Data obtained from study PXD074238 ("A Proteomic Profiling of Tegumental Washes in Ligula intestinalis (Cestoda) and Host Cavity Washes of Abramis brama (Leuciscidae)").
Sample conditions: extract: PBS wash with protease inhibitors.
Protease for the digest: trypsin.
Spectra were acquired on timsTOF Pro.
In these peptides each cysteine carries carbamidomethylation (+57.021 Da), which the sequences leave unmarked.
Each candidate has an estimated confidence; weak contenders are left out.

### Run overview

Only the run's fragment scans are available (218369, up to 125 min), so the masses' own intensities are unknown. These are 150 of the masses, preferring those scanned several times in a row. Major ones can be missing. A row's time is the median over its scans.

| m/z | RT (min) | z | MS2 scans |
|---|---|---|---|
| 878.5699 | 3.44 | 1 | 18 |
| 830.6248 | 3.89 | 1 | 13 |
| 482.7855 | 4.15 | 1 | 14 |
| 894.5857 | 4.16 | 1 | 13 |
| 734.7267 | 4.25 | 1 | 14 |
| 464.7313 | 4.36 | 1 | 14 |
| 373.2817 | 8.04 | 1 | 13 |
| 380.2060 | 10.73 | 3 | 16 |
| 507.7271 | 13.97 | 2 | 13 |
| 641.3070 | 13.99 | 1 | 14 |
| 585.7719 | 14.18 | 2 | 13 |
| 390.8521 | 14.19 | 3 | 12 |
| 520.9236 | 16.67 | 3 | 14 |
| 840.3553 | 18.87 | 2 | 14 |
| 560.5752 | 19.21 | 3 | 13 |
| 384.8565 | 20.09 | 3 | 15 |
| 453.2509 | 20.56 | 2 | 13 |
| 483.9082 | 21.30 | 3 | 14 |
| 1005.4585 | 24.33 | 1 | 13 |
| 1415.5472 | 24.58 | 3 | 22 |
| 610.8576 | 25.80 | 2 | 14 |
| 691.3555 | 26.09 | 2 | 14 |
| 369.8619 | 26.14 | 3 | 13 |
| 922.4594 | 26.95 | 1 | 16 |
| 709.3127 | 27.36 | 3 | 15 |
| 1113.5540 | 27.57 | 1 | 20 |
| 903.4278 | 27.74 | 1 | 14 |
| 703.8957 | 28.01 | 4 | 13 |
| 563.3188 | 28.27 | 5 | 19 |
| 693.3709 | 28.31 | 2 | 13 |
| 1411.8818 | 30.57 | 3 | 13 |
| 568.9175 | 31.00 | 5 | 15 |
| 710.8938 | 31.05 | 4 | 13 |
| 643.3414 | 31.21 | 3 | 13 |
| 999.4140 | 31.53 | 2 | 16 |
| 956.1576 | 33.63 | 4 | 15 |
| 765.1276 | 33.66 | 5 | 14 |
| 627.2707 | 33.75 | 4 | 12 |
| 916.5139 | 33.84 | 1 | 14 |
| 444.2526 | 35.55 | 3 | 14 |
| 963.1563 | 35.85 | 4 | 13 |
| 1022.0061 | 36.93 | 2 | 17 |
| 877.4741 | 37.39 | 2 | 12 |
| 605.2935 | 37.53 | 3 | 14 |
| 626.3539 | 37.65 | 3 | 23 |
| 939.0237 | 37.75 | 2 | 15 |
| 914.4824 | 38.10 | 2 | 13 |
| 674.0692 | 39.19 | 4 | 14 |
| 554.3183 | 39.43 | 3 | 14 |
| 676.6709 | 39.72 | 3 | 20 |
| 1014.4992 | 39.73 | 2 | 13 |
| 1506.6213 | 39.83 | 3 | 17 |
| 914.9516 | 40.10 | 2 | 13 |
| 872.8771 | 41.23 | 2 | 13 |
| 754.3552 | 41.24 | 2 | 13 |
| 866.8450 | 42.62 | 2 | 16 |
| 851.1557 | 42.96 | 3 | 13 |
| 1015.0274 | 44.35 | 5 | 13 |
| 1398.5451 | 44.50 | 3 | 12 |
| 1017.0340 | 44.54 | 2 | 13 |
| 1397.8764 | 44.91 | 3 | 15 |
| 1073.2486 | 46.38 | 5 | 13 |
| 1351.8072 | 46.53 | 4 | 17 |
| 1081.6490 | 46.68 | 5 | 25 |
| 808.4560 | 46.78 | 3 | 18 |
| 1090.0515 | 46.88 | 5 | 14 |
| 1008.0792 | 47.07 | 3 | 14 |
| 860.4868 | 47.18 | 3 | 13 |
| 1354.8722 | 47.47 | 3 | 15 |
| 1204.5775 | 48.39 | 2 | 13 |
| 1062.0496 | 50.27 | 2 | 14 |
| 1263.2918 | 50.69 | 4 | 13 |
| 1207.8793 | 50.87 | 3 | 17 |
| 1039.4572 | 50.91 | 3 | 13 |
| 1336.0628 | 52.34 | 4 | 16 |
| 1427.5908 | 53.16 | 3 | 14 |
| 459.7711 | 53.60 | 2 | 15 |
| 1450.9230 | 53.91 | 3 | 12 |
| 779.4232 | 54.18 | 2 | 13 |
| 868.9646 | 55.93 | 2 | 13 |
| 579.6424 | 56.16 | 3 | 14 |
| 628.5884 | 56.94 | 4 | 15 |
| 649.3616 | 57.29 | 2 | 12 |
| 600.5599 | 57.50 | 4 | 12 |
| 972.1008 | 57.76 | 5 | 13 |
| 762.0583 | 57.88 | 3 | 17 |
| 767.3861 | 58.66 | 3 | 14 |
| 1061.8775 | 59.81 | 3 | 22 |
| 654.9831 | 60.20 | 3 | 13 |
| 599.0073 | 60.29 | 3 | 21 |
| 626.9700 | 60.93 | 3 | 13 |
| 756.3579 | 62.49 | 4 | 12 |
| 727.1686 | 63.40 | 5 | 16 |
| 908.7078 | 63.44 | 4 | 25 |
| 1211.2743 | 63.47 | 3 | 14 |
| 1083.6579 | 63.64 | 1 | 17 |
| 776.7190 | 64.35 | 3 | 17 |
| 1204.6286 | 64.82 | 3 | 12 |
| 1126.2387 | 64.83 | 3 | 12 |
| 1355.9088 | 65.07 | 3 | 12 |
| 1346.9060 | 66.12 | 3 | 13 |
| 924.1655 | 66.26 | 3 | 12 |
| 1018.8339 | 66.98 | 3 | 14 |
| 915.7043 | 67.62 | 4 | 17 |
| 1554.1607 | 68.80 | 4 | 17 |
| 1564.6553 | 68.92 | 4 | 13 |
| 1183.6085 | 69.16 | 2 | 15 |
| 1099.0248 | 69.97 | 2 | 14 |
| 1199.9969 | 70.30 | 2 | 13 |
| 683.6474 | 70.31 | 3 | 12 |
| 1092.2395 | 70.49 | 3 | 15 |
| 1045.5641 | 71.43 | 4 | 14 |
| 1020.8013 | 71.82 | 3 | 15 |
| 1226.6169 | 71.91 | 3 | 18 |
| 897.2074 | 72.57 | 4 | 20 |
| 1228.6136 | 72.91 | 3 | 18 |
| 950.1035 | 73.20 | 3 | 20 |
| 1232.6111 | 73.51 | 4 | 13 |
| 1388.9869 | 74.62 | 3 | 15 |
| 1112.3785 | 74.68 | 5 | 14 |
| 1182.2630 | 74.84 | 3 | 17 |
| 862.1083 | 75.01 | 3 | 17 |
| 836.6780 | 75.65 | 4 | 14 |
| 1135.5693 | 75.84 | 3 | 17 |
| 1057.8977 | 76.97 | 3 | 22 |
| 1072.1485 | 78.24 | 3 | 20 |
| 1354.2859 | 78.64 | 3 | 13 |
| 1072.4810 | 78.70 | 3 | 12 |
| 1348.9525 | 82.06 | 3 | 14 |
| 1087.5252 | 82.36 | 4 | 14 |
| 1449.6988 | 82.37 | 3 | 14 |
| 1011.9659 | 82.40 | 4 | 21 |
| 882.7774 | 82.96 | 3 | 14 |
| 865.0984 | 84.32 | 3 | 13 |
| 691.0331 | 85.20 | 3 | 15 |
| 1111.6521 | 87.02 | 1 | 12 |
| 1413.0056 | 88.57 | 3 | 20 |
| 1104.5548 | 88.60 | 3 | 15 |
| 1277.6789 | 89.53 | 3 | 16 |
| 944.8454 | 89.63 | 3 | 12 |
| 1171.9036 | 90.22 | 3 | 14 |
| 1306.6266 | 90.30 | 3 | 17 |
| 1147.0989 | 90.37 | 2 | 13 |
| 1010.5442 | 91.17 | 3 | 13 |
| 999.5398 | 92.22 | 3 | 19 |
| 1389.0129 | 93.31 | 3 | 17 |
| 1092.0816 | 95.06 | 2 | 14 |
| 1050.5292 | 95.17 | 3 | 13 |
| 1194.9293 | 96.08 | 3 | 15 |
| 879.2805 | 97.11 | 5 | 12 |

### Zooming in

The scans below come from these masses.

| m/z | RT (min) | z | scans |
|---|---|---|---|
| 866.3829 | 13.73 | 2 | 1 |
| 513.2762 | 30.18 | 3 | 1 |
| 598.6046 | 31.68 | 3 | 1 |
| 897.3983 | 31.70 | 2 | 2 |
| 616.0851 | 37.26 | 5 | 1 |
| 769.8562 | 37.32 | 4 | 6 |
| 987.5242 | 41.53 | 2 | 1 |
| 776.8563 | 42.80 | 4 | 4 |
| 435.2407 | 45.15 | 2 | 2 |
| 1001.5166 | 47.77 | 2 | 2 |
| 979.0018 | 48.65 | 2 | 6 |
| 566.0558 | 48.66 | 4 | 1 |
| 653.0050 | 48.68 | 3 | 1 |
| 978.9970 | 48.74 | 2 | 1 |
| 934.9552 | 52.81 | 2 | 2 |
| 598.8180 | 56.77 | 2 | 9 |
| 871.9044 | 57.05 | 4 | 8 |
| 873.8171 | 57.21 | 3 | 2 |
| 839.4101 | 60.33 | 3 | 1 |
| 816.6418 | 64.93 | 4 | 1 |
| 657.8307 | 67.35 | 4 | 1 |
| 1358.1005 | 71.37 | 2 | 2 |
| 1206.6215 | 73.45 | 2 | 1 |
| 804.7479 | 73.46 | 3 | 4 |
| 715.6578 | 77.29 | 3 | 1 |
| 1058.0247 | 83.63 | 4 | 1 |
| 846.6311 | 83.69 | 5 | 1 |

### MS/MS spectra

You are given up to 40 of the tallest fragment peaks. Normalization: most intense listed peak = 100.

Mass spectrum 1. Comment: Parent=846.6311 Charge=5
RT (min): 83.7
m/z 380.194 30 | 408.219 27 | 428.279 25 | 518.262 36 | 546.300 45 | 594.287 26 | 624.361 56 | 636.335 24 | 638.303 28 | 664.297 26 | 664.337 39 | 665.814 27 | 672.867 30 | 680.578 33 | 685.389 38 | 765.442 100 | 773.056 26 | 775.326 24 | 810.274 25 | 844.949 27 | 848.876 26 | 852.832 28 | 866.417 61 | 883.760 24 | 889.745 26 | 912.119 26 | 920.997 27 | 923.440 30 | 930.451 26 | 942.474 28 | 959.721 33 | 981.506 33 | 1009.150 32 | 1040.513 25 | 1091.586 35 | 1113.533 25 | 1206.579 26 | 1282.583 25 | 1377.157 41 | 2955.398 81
Peak annotations:
m/z 765.442: y7
m/z 866.417: y15++
m/z 546.300: b10++
m/z 1377.157: y23++
m/z 664.337: b5
m/z 1091.586: b10
m/z 981.506: y9
m/z 672.867: b13-H2O++
m/z 1206.579: b32+++
Top candidate: KYSVWIGGSILASLSTFQQMWISKQEYDESGPSIVHR picked at isotope +1
Estimated confidence: 0.60

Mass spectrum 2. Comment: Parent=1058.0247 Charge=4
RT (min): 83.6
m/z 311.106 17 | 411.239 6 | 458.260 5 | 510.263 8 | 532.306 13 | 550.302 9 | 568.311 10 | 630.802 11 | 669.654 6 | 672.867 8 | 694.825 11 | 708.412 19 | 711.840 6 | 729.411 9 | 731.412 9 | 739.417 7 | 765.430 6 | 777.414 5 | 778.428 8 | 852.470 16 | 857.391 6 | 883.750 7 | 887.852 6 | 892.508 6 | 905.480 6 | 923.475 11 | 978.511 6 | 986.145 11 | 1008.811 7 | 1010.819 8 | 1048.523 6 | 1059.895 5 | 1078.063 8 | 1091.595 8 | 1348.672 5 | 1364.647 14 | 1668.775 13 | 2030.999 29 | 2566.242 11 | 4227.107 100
Peak annotations:
m/z 2030.999: y17
m/z 708.412: y6
m/z 852.470: y8
m/z 694.825: y12++
m/z 729.411: b14-H2O++
m/z 672.867: b13-H2O++
m/z 1091.595: b10
m/z 1008.811: y26+++
m/z 411.239: y3
m/z 978.511: b9
m/z 765.430: y7
m/z 777.414: b6
Top candidate: KYSVWIGGSILASLSTFQQMWISKQEYDESGPSIVHR picked at isotope +1
Estimated confidence: 0.80
Alternative assignments: KYSVWIGGSILASLSTFQQM(+15.99)WISKDEYEEAGPSIVHR (prob. 0.10)
Different peptides fit this precursor.

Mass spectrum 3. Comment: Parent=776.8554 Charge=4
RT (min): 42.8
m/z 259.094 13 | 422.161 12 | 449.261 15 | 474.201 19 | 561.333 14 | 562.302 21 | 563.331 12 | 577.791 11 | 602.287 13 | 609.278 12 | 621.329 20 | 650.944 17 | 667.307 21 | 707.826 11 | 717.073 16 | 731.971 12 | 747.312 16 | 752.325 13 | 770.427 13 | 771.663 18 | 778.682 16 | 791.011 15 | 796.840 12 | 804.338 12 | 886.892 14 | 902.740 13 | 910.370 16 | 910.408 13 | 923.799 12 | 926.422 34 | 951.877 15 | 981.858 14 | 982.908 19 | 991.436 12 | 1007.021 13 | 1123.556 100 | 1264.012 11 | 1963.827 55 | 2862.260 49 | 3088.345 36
Peak annotations: -
Top candidate: unassigned

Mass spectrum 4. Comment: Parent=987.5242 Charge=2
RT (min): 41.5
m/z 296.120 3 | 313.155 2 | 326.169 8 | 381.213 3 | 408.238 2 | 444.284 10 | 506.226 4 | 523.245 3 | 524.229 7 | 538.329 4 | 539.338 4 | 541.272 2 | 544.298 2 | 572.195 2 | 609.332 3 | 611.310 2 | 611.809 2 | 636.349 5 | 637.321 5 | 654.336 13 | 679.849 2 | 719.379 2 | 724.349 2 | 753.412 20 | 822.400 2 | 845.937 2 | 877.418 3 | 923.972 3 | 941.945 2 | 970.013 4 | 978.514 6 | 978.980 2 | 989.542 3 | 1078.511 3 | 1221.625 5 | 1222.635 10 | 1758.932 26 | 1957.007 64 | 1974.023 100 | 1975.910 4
Peak annotations:
m/z 1974.023: parent
m/z 1758.932: y16
m/z 753.412: b7
m/z 654.336: b6
m/z 444.284: y4
m/z 326.169: internal PID
m/z 524.229: b5-NH3
m/z 978.514: parent-H2O++
m/z 1221.625: y11
m/z 637.321: b6-NH3
m/z 523.245: b5-H2O
m/z 296.120: b3-NH3
m/z 611.809: y11++ M+1
m/z 313.155: b3
m/z 541.272: b5
m/z 611.310: y11++
Top candidate: QSPIDIVPTQAQHDPSLK
Estimated confidence: 0.90

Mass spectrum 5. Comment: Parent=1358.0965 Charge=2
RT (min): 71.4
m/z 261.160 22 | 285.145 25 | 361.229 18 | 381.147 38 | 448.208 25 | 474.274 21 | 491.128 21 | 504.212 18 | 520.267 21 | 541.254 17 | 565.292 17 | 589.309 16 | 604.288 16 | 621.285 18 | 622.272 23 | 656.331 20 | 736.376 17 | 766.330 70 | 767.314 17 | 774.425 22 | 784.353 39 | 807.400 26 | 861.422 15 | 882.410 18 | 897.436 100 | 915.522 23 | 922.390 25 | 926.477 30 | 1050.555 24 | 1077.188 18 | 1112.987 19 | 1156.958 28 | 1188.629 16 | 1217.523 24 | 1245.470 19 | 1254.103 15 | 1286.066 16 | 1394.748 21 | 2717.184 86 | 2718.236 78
Peak annotations:
m/z 897.436: b7
m/z 766.330: b6-H2O
m/z 784.353: b6
m/z 807.400: y7
m/z 1217.523: y22-NH3++
m/z 261.160: y2
m/z 474.274: y4
m/z 621.285: b5
m/z 736.376: y6
m/z 767.314: b6-NH3
Top candidate: YTDLQYIGEGAYGMVCSAFDNVNK
Estimated confidence: 0.90

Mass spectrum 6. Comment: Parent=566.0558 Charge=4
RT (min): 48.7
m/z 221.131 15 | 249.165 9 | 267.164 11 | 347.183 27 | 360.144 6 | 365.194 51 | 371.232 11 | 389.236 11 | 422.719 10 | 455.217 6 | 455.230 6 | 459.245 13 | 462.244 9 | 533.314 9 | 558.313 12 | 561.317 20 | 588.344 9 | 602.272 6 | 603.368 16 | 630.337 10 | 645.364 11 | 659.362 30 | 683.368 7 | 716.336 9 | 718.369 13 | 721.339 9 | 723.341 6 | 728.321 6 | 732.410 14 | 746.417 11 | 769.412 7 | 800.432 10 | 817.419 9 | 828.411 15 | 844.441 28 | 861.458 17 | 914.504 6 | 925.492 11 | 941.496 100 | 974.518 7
Peak annotations: -
Top candidate: no confident match

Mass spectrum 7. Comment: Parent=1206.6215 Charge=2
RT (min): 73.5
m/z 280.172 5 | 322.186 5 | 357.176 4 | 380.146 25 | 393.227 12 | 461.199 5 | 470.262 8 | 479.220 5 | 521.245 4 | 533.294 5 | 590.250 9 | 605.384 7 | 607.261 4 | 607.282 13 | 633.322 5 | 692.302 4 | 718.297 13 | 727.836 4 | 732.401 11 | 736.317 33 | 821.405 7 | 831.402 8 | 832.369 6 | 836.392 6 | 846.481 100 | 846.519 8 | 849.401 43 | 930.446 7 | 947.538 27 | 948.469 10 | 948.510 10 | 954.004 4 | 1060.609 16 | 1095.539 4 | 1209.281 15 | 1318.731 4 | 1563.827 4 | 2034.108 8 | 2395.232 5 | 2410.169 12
Peak annotations:
m/z 846.481: y8
m/z 849.401: b7
m/z 736.317: b6
m/z 947.538: y9
m/z 380.146: b3
m/z 1060.609: y10
m/z 718.297: b6-H2O
m/z 607.282: b5
m/z 393.227: y3
m/z 732.401: y7-NH3
m/z 948.469: b8
m/z 590.250: b5-NH3
m/z 470.262: internal VQEI
m/z 831.402: b7-H2O
m/z 605.384: y5
m/z 821.405: a7
m/z 930.446: b8-H2O
m/z 832.369: b7-NH3
m/z 322.186: y2
m/z 461.199: b4-H2O
m/z 479.220: b4
m/z 1095.539: b9
m/z 357.176: internal VQE
m/z 954.004: b17++
Top candidate: SEYVQEIVFEKLTPGSVIAFR
Estimated confidence: 0.90

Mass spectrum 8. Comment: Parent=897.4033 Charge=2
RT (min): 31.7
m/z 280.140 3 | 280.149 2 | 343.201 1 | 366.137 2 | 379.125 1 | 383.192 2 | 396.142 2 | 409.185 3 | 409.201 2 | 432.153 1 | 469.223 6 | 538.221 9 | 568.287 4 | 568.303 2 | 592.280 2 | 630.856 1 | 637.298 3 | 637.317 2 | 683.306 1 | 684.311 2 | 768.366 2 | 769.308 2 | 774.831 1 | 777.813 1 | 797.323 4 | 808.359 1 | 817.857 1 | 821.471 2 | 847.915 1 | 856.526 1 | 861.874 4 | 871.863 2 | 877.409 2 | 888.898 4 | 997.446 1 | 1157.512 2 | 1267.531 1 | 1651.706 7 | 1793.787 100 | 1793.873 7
Peak annotations:
m/z 1793.787: parent
m/z 538.221: b5
m/z 1651.706: y13
m/z 469.223: y3
m/z 568.287: y4
m/z 797.323: b7
m/z 888.898: parent-NH3++
m/z 861.874: y14++
m/z 409.185: b4
m/z 280.140: b3
m/z 637.298: b6
m/z 1157.512: y9
m/z 684.311: y11-H2O++
m/z 683.306: y5
m/z 817.857: y13-NH3++
m/z 997.446: b9
Top candidate: AAHEEVCTVNDVMYR
Estimated confidence: 0.99

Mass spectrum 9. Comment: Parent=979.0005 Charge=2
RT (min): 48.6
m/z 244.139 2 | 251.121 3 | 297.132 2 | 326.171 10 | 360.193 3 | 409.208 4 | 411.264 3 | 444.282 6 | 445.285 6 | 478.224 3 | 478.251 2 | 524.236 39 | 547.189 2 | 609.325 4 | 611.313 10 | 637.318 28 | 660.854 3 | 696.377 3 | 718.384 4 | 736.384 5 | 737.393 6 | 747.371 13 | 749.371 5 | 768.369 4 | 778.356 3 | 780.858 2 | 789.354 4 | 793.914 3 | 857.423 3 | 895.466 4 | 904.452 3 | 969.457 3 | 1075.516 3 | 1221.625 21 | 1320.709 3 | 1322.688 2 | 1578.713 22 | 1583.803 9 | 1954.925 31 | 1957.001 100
Against scan 4, this peptide measures about 17.05 Da lighter. Recurring here: that scan's y4, y11 and y11++. Shifted by that mass: scan 4's b5 to 524.236.
Peak annotations:
m/z 1957.001: parent
m/z 524.236: b5
m/z 637.318: b6
m/z 1221.625: y11
m/z 326.171: internal PID
m/z 611.313: y11++
m/z 444.282: y4
m/z 736.384: b7
m/z 718.384: b7-H2O
m/z 609.325: a6
m/z 895.466: y8
m/z 409.208: b4
m/z 660.854: y12++
m/z 696.377: y6
m/z 1320.709: y12
m/z 411.264: internal IVPT
Top candidate: (-17.03)-QSPIDIVPTQAQHDPSLK
Estimated confidence: 0.90

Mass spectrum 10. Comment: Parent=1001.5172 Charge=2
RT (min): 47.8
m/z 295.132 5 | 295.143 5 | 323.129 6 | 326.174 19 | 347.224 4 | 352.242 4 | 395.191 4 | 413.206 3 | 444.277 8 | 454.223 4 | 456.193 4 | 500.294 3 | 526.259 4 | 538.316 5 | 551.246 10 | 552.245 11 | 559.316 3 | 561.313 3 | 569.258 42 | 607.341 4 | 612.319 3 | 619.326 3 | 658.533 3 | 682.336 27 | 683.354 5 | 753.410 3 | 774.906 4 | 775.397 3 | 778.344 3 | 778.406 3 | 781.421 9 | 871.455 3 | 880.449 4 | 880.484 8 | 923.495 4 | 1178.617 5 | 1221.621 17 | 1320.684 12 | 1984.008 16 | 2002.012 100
Against scan 4, this peptide measures about 27.99 Da heavier. Recurring here: scan 4's y4 and y11. Shifted by that mass: scan 4's b5 to 569.258, b6 to 682.336.
Peak annotations:
m/z 569.258: b5
m/z 682.336: b6
m/z 1221.621: y11
m/z 1320.684: y12
m/z 551.246: b5-H2O
m/z 781.421: b7
m/z 444.277: y4
m/z 323.129: b3-H2O
m/z 1178.617: b11
m/z 526.259: internal PTQAQ
m/z 923.495: y17++
m/z 347.224: y3
m/z 454.223: b4
m/z 774.906: y14++
m/z 871.455: y16-NH3++
m/z 559.316: y5
m/z 753.410: a7
m/z 413.206: internal SPID
Top candidate: (+27.99)-QSPIDIVPTQAQHDPSLK
Estimated confidence: 0.90

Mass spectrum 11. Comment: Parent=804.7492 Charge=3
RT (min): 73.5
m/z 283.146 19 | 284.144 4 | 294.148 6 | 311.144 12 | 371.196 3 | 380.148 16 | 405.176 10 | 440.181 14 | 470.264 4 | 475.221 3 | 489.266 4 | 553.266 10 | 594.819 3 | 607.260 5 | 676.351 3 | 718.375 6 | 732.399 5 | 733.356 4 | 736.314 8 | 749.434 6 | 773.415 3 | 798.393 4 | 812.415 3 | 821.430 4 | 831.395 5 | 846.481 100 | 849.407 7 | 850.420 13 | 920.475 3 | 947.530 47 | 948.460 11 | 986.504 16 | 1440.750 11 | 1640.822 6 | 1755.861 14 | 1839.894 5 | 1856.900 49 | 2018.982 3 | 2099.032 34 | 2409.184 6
The same neutral mass as scan 7, at another charge and at about the same time. The peaks in common include that scan's b3, b6, b7, b8, y8 and y9.
Peak annotations:
m/z 846.481: y8
m/z 947.530: y9
m/z 380.148: b3
m/z 948.460: b8
m/z 736.314: b6
m/z 849.407: b7
m/z 749.434: y7
m/z 607.260: b5
m/z 831.395: b7-H2O
m/z 732.399: y7-NH3
m/z 489.266: internal EIVF
m/z 470.264: internal VQEI
m/z 920.475: a8
Top candidate: SEYVQEIVFEKLTPGSVIAFR
Estimated confidence: 0.90
Apparently also in the isolation window: YFEITDEAPFVHYLSTFTTK (3+, m/z 803.72): b3 440.181, b4 553.266, y12 1440.750, y14 1640.822, y15 1755.861, y16 1856.900, y18 2099.032

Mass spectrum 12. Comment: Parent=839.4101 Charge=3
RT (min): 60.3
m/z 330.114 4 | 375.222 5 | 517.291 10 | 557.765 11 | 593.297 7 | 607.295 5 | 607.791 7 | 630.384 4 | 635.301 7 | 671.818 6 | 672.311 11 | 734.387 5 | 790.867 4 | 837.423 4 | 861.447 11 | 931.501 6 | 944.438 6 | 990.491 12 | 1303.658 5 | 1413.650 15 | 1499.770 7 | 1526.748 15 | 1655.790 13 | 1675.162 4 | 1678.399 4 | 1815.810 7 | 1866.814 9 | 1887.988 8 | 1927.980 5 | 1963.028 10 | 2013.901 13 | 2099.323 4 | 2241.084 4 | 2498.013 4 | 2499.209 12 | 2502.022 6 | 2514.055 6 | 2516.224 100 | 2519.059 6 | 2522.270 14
Peak annotations:
m/z 2516.224: parent
m/z 1413.650: b13
m/z 1526.748: b14
m/z 1655.790: b15
m/z 990.491: y8
m/z 557.765: b10++
m/z 861.447: y7
m/z 517.291: y4
m/z 1815.810: b16
m/z 671.818: b12++
m/z 607.295: b11++
m/z 1303.658: y11
m/z 2241.084: b20
m/z 630.384: y5
Top candidate: KPEKDEWGSGVEALECALQLEK
Estimated confidence: 0.90

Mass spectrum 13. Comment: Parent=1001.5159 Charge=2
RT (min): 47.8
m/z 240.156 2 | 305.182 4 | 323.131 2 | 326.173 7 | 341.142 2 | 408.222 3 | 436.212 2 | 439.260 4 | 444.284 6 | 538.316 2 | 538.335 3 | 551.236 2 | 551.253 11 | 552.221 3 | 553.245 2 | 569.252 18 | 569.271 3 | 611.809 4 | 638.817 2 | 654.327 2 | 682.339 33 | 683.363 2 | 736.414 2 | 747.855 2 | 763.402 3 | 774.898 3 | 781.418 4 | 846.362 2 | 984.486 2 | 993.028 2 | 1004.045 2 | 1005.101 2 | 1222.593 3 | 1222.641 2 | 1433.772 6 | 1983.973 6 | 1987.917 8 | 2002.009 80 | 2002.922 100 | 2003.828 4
Peak annotations:
m/z 2002.009: parent
m/z 682.339: b6
m/z 569.252: b5
m/z 551.253: b5-H2O
m/z 326.173: internal PID
m/z 444.284: y4
m/z 1433.772: y13
m/z 781.418: b7
m/z 763.402: b7-H2O
m/z 552.221: b5-NH3
m/z 774.898: y14++
m/z 323.131: b3-H2O
m/z 341.142: b3
m/z 436.212: b4-H2O
Top candidate: (+27.99)-QSPIDIVPTQAQHDPSLK
Estimated confidence: 0.40

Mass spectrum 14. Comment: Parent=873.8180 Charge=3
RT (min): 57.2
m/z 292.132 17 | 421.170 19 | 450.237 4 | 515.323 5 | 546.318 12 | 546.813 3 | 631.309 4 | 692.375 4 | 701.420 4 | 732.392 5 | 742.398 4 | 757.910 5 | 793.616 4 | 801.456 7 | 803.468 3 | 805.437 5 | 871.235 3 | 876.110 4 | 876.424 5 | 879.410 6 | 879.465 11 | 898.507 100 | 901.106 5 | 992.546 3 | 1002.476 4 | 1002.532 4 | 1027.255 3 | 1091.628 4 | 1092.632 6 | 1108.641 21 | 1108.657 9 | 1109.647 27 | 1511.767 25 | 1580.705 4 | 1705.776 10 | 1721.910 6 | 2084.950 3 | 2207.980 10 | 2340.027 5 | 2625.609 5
Peak annotations:
m/z 898.507: y8
m/z 1109.647: y10 M+1
m/z 1511.767: b12
m/z 1108.641: y10
m/z 421.170: internal YQE
m/z 546.318: b9++
m/z 879.465: b7
m/z 801.456: y7
m/z 1721.910: b14
m/z 732.392: b6
m/z 805.437: y14-H2O++
m/z 515.323: y4
m/z 1091.628: b9
m/z 992.546: b8
Top candidate: KLAQQYFLVYQEPIPTGQLVQR
Estimated confidence: 0.90

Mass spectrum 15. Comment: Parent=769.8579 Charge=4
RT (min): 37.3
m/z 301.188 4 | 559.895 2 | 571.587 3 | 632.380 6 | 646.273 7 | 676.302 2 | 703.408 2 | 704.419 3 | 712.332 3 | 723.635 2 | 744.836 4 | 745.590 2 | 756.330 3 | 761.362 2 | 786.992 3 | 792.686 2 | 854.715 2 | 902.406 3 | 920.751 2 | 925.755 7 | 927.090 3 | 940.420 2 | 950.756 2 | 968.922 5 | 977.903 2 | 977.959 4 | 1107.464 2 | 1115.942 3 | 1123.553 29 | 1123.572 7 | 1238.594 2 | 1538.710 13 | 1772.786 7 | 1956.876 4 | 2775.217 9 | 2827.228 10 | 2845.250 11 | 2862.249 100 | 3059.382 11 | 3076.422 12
Peak annotations:
m/z 2862.249: y26
m/z 1123.553: y10
m/z 2845.250: y26-NH3
m/z 2775.217: y25
m/z 925.755: y25+++
m/z 632.380: y6
m/z 968.922: b18-NH3++
m/z 1956.876: y17
m/z 301.188: y3
m/z 756.330: y13++
m/z 703.408: y7
m/z 676.302: internal PCYAAL
Top candidate: TLSAGSHAEHEGKPYCNNPCYAALFGPK
Estimated confidence: 0.90

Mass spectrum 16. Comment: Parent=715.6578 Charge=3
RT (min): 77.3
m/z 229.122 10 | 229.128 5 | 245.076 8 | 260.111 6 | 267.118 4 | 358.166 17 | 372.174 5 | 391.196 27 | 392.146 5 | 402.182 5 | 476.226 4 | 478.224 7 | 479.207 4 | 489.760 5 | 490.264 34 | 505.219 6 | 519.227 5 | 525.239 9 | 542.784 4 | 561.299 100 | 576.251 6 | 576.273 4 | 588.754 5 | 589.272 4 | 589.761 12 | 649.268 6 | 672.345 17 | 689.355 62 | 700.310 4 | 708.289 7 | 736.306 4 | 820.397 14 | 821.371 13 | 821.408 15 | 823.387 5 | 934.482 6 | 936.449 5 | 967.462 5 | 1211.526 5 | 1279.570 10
Peak annotations:
m/z 561.299: y5
m/z 689.355: y6
m/z 358.166: internal IDE
m/z 820.397: y7
m/z 821.371: b7
m/z 589.761: b10++
m/z 229.122: internal DL
m/z 525.239: b9++
m/z 245.076: internal DE
m/z 708.289: b6
m/z 478.224: b4
m/z 967.462: y8
m/z 402.182: b7-H2O++
m/z 392.146: internal DEF
m/z 1211.526: y10
Top candidate: GKEYDDLIDEFMQAVT(+27.99)DK
Estimated confidence: 0.85

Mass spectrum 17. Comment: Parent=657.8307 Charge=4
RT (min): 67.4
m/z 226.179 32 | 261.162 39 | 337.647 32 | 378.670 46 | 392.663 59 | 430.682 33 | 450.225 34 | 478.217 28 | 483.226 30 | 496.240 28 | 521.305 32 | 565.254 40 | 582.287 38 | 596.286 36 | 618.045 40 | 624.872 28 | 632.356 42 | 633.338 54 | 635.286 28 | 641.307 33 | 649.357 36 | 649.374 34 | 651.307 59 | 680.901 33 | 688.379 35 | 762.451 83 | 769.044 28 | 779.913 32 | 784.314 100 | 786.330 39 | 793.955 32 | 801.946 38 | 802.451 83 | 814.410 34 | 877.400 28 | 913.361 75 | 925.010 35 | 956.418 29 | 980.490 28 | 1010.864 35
Peak annotations:
m/z 784.314: b6
m/z 762.451: y6
m/z 913.361: b7
m/z 392.663: b6++
m/z 261.162: y4++
m/z 801.946: y13++
m/z 649.374: y5
m/z 521.305: y4
m/z 877.400: b14++
m/z 478.217: b4-H2O
m/z 496.240: b4
Top candidate: AHTWCQEILEDKNQLLQLFNK
Estimated confidence: 0.90

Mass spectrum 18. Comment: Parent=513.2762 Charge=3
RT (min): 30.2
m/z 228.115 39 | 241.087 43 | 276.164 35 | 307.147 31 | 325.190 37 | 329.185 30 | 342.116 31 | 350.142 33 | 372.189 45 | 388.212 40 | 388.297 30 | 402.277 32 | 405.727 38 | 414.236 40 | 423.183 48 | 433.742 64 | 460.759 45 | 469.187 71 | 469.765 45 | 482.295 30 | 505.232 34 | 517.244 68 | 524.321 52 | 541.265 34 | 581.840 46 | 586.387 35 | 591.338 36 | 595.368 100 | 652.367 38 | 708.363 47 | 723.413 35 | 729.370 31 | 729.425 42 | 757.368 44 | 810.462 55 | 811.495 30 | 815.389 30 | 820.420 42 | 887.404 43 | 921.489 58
Peak annotations:
m/z 595.368: y5
m/z 469.187: b4-H2O
m/z 921.489: y8-NH3
m/z 810.462: y7
m/z 524.321: y4
m/z 460.759: y8-H2O++
m/z 469.765: y8++
m/z 405.727: y7++
m/z 723.413: y6
m/z 329.185: internal LQS
m/z 815.389: b7
Top candidate: EVEELQSQAHVLR
Estimated confidence: 0.70

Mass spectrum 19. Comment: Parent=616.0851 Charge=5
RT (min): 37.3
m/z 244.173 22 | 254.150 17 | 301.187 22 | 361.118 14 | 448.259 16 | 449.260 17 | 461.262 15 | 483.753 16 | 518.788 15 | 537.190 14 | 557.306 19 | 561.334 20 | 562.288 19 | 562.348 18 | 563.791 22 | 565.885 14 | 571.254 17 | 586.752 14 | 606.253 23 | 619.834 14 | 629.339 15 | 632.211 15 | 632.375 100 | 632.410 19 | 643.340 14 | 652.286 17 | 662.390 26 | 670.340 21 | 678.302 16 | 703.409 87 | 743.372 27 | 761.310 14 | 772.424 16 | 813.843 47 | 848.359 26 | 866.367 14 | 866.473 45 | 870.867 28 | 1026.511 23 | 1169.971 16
Same neutral mass as scan 15, at another charge and at about the same time. Recurring here: that scan's y3, y6 and y7.
Peak annotations:
m/z 632.375: y6
m/z 703.409: y7
m/z 866.473: y8
m/z 1026.511: y9
m/z 301.187: y3
m/z 561.334: y5
m/z 562.288: y10++
m/z 448.259: y4
Top candidate: TLSAGSHAEHEGKPYCNNPCYAALFGPK
Estimated confidence: 0.90

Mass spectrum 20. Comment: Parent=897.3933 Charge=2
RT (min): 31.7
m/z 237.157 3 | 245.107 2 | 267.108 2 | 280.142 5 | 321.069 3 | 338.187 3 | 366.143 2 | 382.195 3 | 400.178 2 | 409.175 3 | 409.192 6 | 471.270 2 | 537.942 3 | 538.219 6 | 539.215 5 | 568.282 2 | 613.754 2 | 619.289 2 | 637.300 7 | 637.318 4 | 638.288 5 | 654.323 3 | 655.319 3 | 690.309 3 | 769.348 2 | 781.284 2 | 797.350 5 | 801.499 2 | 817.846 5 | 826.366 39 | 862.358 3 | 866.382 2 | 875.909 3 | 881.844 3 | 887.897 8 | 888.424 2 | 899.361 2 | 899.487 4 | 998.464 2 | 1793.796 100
Same precursor as scan 8 and at about the same time. Shared peaks include that scan's b3, b4, b5, b6 and y4.
Peak annotations:
m/z 826.366: y13++
m/z 637.300: b6
m/z 538.219: b5
m/z 817.846: y13-NH3++
m/z 797.350: y6
m/z 280.142: b3
m/z 409.175: b4
m/z 338.187: y2
m/z 568.282: y4
m/z 613.754: b11++
m/z 619.289: b6-H2O
Top candidate: AAHEEVCTVNDVMYR
Estimated confidence: 0.99

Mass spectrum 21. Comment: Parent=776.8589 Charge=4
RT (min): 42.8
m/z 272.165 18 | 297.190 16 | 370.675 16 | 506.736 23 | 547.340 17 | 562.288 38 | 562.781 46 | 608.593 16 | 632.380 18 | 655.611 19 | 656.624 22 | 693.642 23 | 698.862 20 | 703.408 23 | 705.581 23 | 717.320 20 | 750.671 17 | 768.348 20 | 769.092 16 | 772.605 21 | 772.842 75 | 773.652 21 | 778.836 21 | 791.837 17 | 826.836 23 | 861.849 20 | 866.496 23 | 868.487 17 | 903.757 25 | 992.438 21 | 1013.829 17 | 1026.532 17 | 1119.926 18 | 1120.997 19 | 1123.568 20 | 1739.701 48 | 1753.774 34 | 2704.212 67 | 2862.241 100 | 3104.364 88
Peak annotations: -
Top candidate: no reliable match

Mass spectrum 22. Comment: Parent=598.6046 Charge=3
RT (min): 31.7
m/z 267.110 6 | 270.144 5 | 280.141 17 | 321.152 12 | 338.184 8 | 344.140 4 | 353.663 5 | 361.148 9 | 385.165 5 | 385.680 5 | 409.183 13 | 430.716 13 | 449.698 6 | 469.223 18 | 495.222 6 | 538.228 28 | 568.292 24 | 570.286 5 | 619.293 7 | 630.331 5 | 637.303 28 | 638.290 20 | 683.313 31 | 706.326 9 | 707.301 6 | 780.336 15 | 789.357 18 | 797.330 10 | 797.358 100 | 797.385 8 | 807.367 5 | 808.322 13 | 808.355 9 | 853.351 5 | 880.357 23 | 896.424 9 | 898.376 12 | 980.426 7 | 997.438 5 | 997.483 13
Same neutral mass as scan 8, in a different charge state and at about the same time. Shared peaks include that scan's b4, b5, b6, b7, b9, y3, y4 and y5.
Peak annotations:
m/z 797.358: y6
m/z 683.313: y5
m/z 637.303: b6
m/z 538.228: b5
m/z 568.292: y4
m/z 880.357: b8-H2O
m/z 469.223: y3
m/z 280.141: b3
m/z 780.336: y6-NH3
m/z 997.483: y8
m/z 409.183: b4
m/z 321.152: y2-NH3
m/z 898.376: b8
m/z 797.330: b7
m/z 896.424: y7
m/z 338.184: y2
m/z 619.293: b6-H2O
m/z 495.222: internal HEEV
m/z 267.110: internal HE
m/z 449.698: b8++
m/z 997.438: b9
Top candidate: AAHEEVCTVNDVMYR
Estimated confidence: 0.99

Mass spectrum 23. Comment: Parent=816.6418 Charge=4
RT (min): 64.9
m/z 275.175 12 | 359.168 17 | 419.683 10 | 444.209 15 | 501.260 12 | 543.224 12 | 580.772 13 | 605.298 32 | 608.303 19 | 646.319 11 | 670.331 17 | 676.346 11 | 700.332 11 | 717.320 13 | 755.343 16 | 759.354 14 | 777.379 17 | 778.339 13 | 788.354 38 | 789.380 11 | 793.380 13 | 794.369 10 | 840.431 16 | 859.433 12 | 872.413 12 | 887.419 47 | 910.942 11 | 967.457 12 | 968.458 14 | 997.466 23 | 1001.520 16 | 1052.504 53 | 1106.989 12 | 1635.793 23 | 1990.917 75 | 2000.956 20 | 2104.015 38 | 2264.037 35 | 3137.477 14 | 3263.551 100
Peak annotations:
m/z 3263.551: parent
m/z 1990.917: y18
m/z 1052.504: y9
m/z 887.419: b9
m/z 788.354: b8
m/z 2104.015: y19
m/z 2264.037: y20
m/z 605.298: y5
m/z 359.168: b7++
m/z 755.343: y20+++
m/z 444.209: b9++
m/z 717.320: b7
m/z 580.772: b11++
m/z 793.380: y14++
m/z 859.433: a9
m/z 275.175: y2
m/z 967.457: y17++
Top candidate: KPGDGFDAVICLGNSFAHLPDFKGDQSDQK
Estimated confidence: 0.90

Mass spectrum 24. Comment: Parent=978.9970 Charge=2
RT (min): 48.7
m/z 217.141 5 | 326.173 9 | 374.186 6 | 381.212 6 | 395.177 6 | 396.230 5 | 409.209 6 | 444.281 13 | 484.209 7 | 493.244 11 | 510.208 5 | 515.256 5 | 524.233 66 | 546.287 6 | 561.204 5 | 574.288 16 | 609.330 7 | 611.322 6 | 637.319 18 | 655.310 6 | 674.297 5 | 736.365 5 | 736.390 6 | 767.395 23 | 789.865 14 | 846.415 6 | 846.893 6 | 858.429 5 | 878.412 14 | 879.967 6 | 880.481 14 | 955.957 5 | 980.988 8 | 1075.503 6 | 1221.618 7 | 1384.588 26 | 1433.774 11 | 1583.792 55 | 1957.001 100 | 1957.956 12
Peak annotations:
m/z 1957.001: parent
m/z 524.233: b5
m/z 637.319: b6
m/z 444.281: y4
m/z 1433.774: y13
m/z 326.173: internal PID
m/z 1221.618: y11
m/z 879.967: y16++
m/z 611.322: y11++
m/z 409.209: b4
m/z 736.390: b7
m/z 381.212: a4
Top candidate: Q(-17.03)SPIDIVPTQAQHDPSLK
Estimated confidence: 0.40

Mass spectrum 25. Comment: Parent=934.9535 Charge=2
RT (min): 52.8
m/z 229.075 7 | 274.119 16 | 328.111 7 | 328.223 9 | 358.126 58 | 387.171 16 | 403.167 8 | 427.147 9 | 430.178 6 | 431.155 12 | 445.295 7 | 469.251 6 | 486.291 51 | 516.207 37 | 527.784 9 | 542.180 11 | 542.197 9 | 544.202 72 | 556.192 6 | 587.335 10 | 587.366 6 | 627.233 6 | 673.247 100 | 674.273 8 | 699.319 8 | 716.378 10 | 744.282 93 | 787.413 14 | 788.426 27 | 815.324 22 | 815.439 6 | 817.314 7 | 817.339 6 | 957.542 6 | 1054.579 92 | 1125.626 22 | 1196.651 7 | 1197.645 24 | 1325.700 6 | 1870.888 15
Peak annotations:
m/z 673.247: b5
m/z 744.282: b6
m/z 1054.579: y10
m/z 544.202: b4
m/z 358.126: b3
m/z 486.291: y4
m/z 516.207: a4
m/z 815.324: b7
m/z 1125.626: y11
m/z 787.413: y7
m/z 431.155: internal EDW
m/z 587.335: y5
m/z 716.378: y6
m/z 527.784: y10++
m/z 1196.651: y12
m/z 1325.700: y13
m/z 957.542: y9
Top candidate: (+42.01)-AEDWEAAPAVAETPEIK
Estimated confidence: 0.99

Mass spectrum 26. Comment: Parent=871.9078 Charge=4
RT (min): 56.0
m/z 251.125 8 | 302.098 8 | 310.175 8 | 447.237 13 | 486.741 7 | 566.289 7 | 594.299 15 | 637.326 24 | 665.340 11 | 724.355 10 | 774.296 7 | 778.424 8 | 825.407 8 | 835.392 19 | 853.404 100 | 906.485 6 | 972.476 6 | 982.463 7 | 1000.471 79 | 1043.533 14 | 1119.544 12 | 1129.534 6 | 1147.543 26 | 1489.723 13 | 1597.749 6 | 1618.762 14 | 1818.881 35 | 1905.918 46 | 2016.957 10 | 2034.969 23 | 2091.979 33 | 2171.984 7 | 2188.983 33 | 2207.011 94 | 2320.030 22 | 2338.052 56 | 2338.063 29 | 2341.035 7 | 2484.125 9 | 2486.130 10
Peak annotations: -
Top candidate: no reliable match

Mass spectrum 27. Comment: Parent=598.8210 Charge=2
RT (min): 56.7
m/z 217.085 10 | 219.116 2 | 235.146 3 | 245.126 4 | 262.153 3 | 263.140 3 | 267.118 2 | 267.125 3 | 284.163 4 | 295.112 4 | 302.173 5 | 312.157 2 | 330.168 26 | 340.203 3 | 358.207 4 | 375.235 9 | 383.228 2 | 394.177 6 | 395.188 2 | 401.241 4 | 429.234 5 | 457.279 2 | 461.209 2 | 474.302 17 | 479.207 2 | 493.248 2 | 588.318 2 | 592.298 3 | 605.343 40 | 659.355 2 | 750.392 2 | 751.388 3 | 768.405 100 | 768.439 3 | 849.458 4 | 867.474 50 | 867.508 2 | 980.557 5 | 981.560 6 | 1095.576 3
Peak annotations:
m/z 768.405: y6
m/z 867.474: y7
m/z 605.343: y5
m/z 330.168: b3
m/z 474.302: y4
m/z 217.085: b2
m/z 375.235: y3
m/z 394.177: internal VYM
m/z 429.234: b4
m/z 980.557: y8
m/z 302.173: a3
m/z 358.207: y3-NH3
m/z 295.112: internal YM
m/z 245.126: y2-NH3
m/z 849.458: y7-H2O
m/z 401.241: a4
m/z 592.298: b5
m/z 263.140: internal VY
m/z 235.146: internal VY-CO
m/z 1095.576: y9
m/z 262.153: y2
m/z 751.388: y6-NH3
m/z 588.318: y5-NH3
m/z 493.248: internal VYMV
m/z 267.118: internal YM-CO
m/z 457.279: y4-NH3
m/z 312.157: b3-H2O
m/z 750.392: y6-H2O
Top candidate: TDIVYMVLSR
Estimated confidence: 0.99

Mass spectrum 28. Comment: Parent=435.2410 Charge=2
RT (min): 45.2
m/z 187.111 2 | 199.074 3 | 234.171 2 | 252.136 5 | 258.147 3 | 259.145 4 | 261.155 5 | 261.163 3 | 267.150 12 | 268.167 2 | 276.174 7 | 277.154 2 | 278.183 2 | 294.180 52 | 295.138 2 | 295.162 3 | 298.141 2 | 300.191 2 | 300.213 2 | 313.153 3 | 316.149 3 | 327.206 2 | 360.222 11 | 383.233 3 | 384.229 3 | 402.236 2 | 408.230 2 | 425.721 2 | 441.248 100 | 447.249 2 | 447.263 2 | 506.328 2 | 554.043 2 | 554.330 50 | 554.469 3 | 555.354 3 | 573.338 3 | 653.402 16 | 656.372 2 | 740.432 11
Peak annotations:
m/z 441.248: y3
m/z 294.180: y2
m/z 554.330: y4
m/z 653.402: y5
m/z 740.432: y6
m/z 316.149: b3
m/z 277.154: y2-NH3
m/z 408.230: internal IFF
m/z 298.141: b3-H2O
m/z 327.206: y5++
m/z 300.191: internal SVI
Top candidate: ESVIFFK
Estimated confidence: 0.90

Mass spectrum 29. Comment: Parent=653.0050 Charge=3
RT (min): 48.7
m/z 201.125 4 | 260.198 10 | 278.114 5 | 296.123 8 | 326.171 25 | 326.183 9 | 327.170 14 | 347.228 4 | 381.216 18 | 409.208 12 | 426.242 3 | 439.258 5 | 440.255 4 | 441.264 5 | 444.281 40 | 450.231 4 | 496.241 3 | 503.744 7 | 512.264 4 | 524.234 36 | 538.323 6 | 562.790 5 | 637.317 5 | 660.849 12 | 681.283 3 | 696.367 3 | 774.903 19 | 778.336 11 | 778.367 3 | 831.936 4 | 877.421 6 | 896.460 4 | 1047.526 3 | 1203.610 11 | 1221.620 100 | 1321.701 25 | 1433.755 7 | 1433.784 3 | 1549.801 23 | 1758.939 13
Same neutral mass as scan 9, at another charge and at about the same time. Shared peaks include scan 9's b4, b5, b6, y4, y6, y11 and y12++.
Peak annotations:
m/z 1221.620: y11
m/z 444.281: y4
m/z 524.234: b5
m/z 326.171: internal PID
m/z 774.903: y14++
m/z 381.216: a4
m/z 1758.939: y16
m/z 660.849: y12++
m/z 409.208: b4
m/z 1203.610: y11-H2O
m/z 260.198: y2
m/z 296.123: b3
m/z 538.323: internal PIDIV
m/z 278.114: b3-H2O
m/z 562.790: y10++
m/z 439.258: internal PIDI
m/z 637.317: b6
m/z 512.264: y9++
m/z 347.228: y3
m/z 496.241: a5
m/z 1433.784: y13
m/z 696.367: y6
Top candidate: (-17.03)-QSPIDIVPTQAQHDPSLK
Estimated confidence: 0.99

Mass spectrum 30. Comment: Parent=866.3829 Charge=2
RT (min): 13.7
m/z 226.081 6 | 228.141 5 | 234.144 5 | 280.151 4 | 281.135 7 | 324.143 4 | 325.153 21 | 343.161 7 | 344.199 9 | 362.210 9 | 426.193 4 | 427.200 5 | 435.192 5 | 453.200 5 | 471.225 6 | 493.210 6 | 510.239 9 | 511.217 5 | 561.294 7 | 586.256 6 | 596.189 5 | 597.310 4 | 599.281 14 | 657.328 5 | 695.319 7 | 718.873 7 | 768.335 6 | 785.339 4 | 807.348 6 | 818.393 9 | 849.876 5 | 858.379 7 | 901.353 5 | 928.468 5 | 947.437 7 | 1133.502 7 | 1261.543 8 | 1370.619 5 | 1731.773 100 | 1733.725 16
Peak annotations: -
Top candidate: unknown

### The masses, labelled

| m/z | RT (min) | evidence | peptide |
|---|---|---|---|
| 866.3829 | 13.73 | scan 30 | no label |
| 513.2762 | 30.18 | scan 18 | EVEELQSQAHVLR (uncertain) |
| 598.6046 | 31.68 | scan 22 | AAHEEVCTVNDVMYR |
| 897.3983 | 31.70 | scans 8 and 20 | AAHEEVCTVNDVMYR |
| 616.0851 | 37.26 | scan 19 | TLSAGSHAEHEGKPYCNNPCYAALFGPK |
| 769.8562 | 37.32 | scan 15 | TLSAGSHAEHEGKPYCNNPCYAALFGPK |
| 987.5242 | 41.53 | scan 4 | QSPIDIVPTQAQHDPSLK |
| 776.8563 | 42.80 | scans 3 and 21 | no label |
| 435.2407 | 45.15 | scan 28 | ESVIFFK |
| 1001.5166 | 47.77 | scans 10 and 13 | (+27.99)-QSPIDIVPTQAQHDPSLK |
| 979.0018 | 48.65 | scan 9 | (-17.03)-QSPIDIVPTQAQHDPSLK |
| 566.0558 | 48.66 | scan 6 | no label |
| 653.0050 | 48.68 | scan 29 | (-17.03)-QSPIDIVPTQAQHDPSLK |
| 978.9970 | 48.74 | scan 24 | Q(-17.03)SPIDIVPTQAQHDPSLK (only a guess) |
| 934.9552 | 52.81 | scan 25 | (+42.01)-AEDWEAAPAVAETPEIK |
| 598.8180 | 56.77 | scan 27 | TDIVYMVLSR |
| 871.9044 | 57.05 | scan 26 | no label |
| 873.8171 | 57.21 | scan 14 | KLAQQYFLVYQEPIPTGQLVQR |
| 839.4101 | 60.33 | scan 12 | KPEKDEWGSGVEALECALQLEK |
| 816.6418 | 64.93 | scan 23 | KPGDGFDAVICLGNSFAHLPDFKGDQSDQK |
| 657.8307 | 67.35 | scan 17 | AHTWCQEILEDKNQLLQLFNK |
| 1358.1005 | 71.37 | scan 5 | YTDLQYIGEGAYGMVCSAFDNVNK |
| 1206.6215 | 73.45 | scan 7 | SEYVQEIVFEKLTPGSVIAFR |
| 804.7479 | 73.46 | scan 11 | SEYVQEIVFEKLTPGSVIAFR |
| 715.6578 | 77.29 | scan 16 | GKEYDDLIDEFMQAVT(+27.99)DK |
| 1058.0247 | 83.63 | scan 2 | KYSVWIGGSILASLSTFQQMWISKQEYDESGPSIVHR picked at isotope +1 (uncertain) |
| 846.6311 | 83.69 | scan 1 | KYSVWIGGSILASLSTFQQMWISKQEYDESGPSIVHR picked at isotope +1 (uncertain) |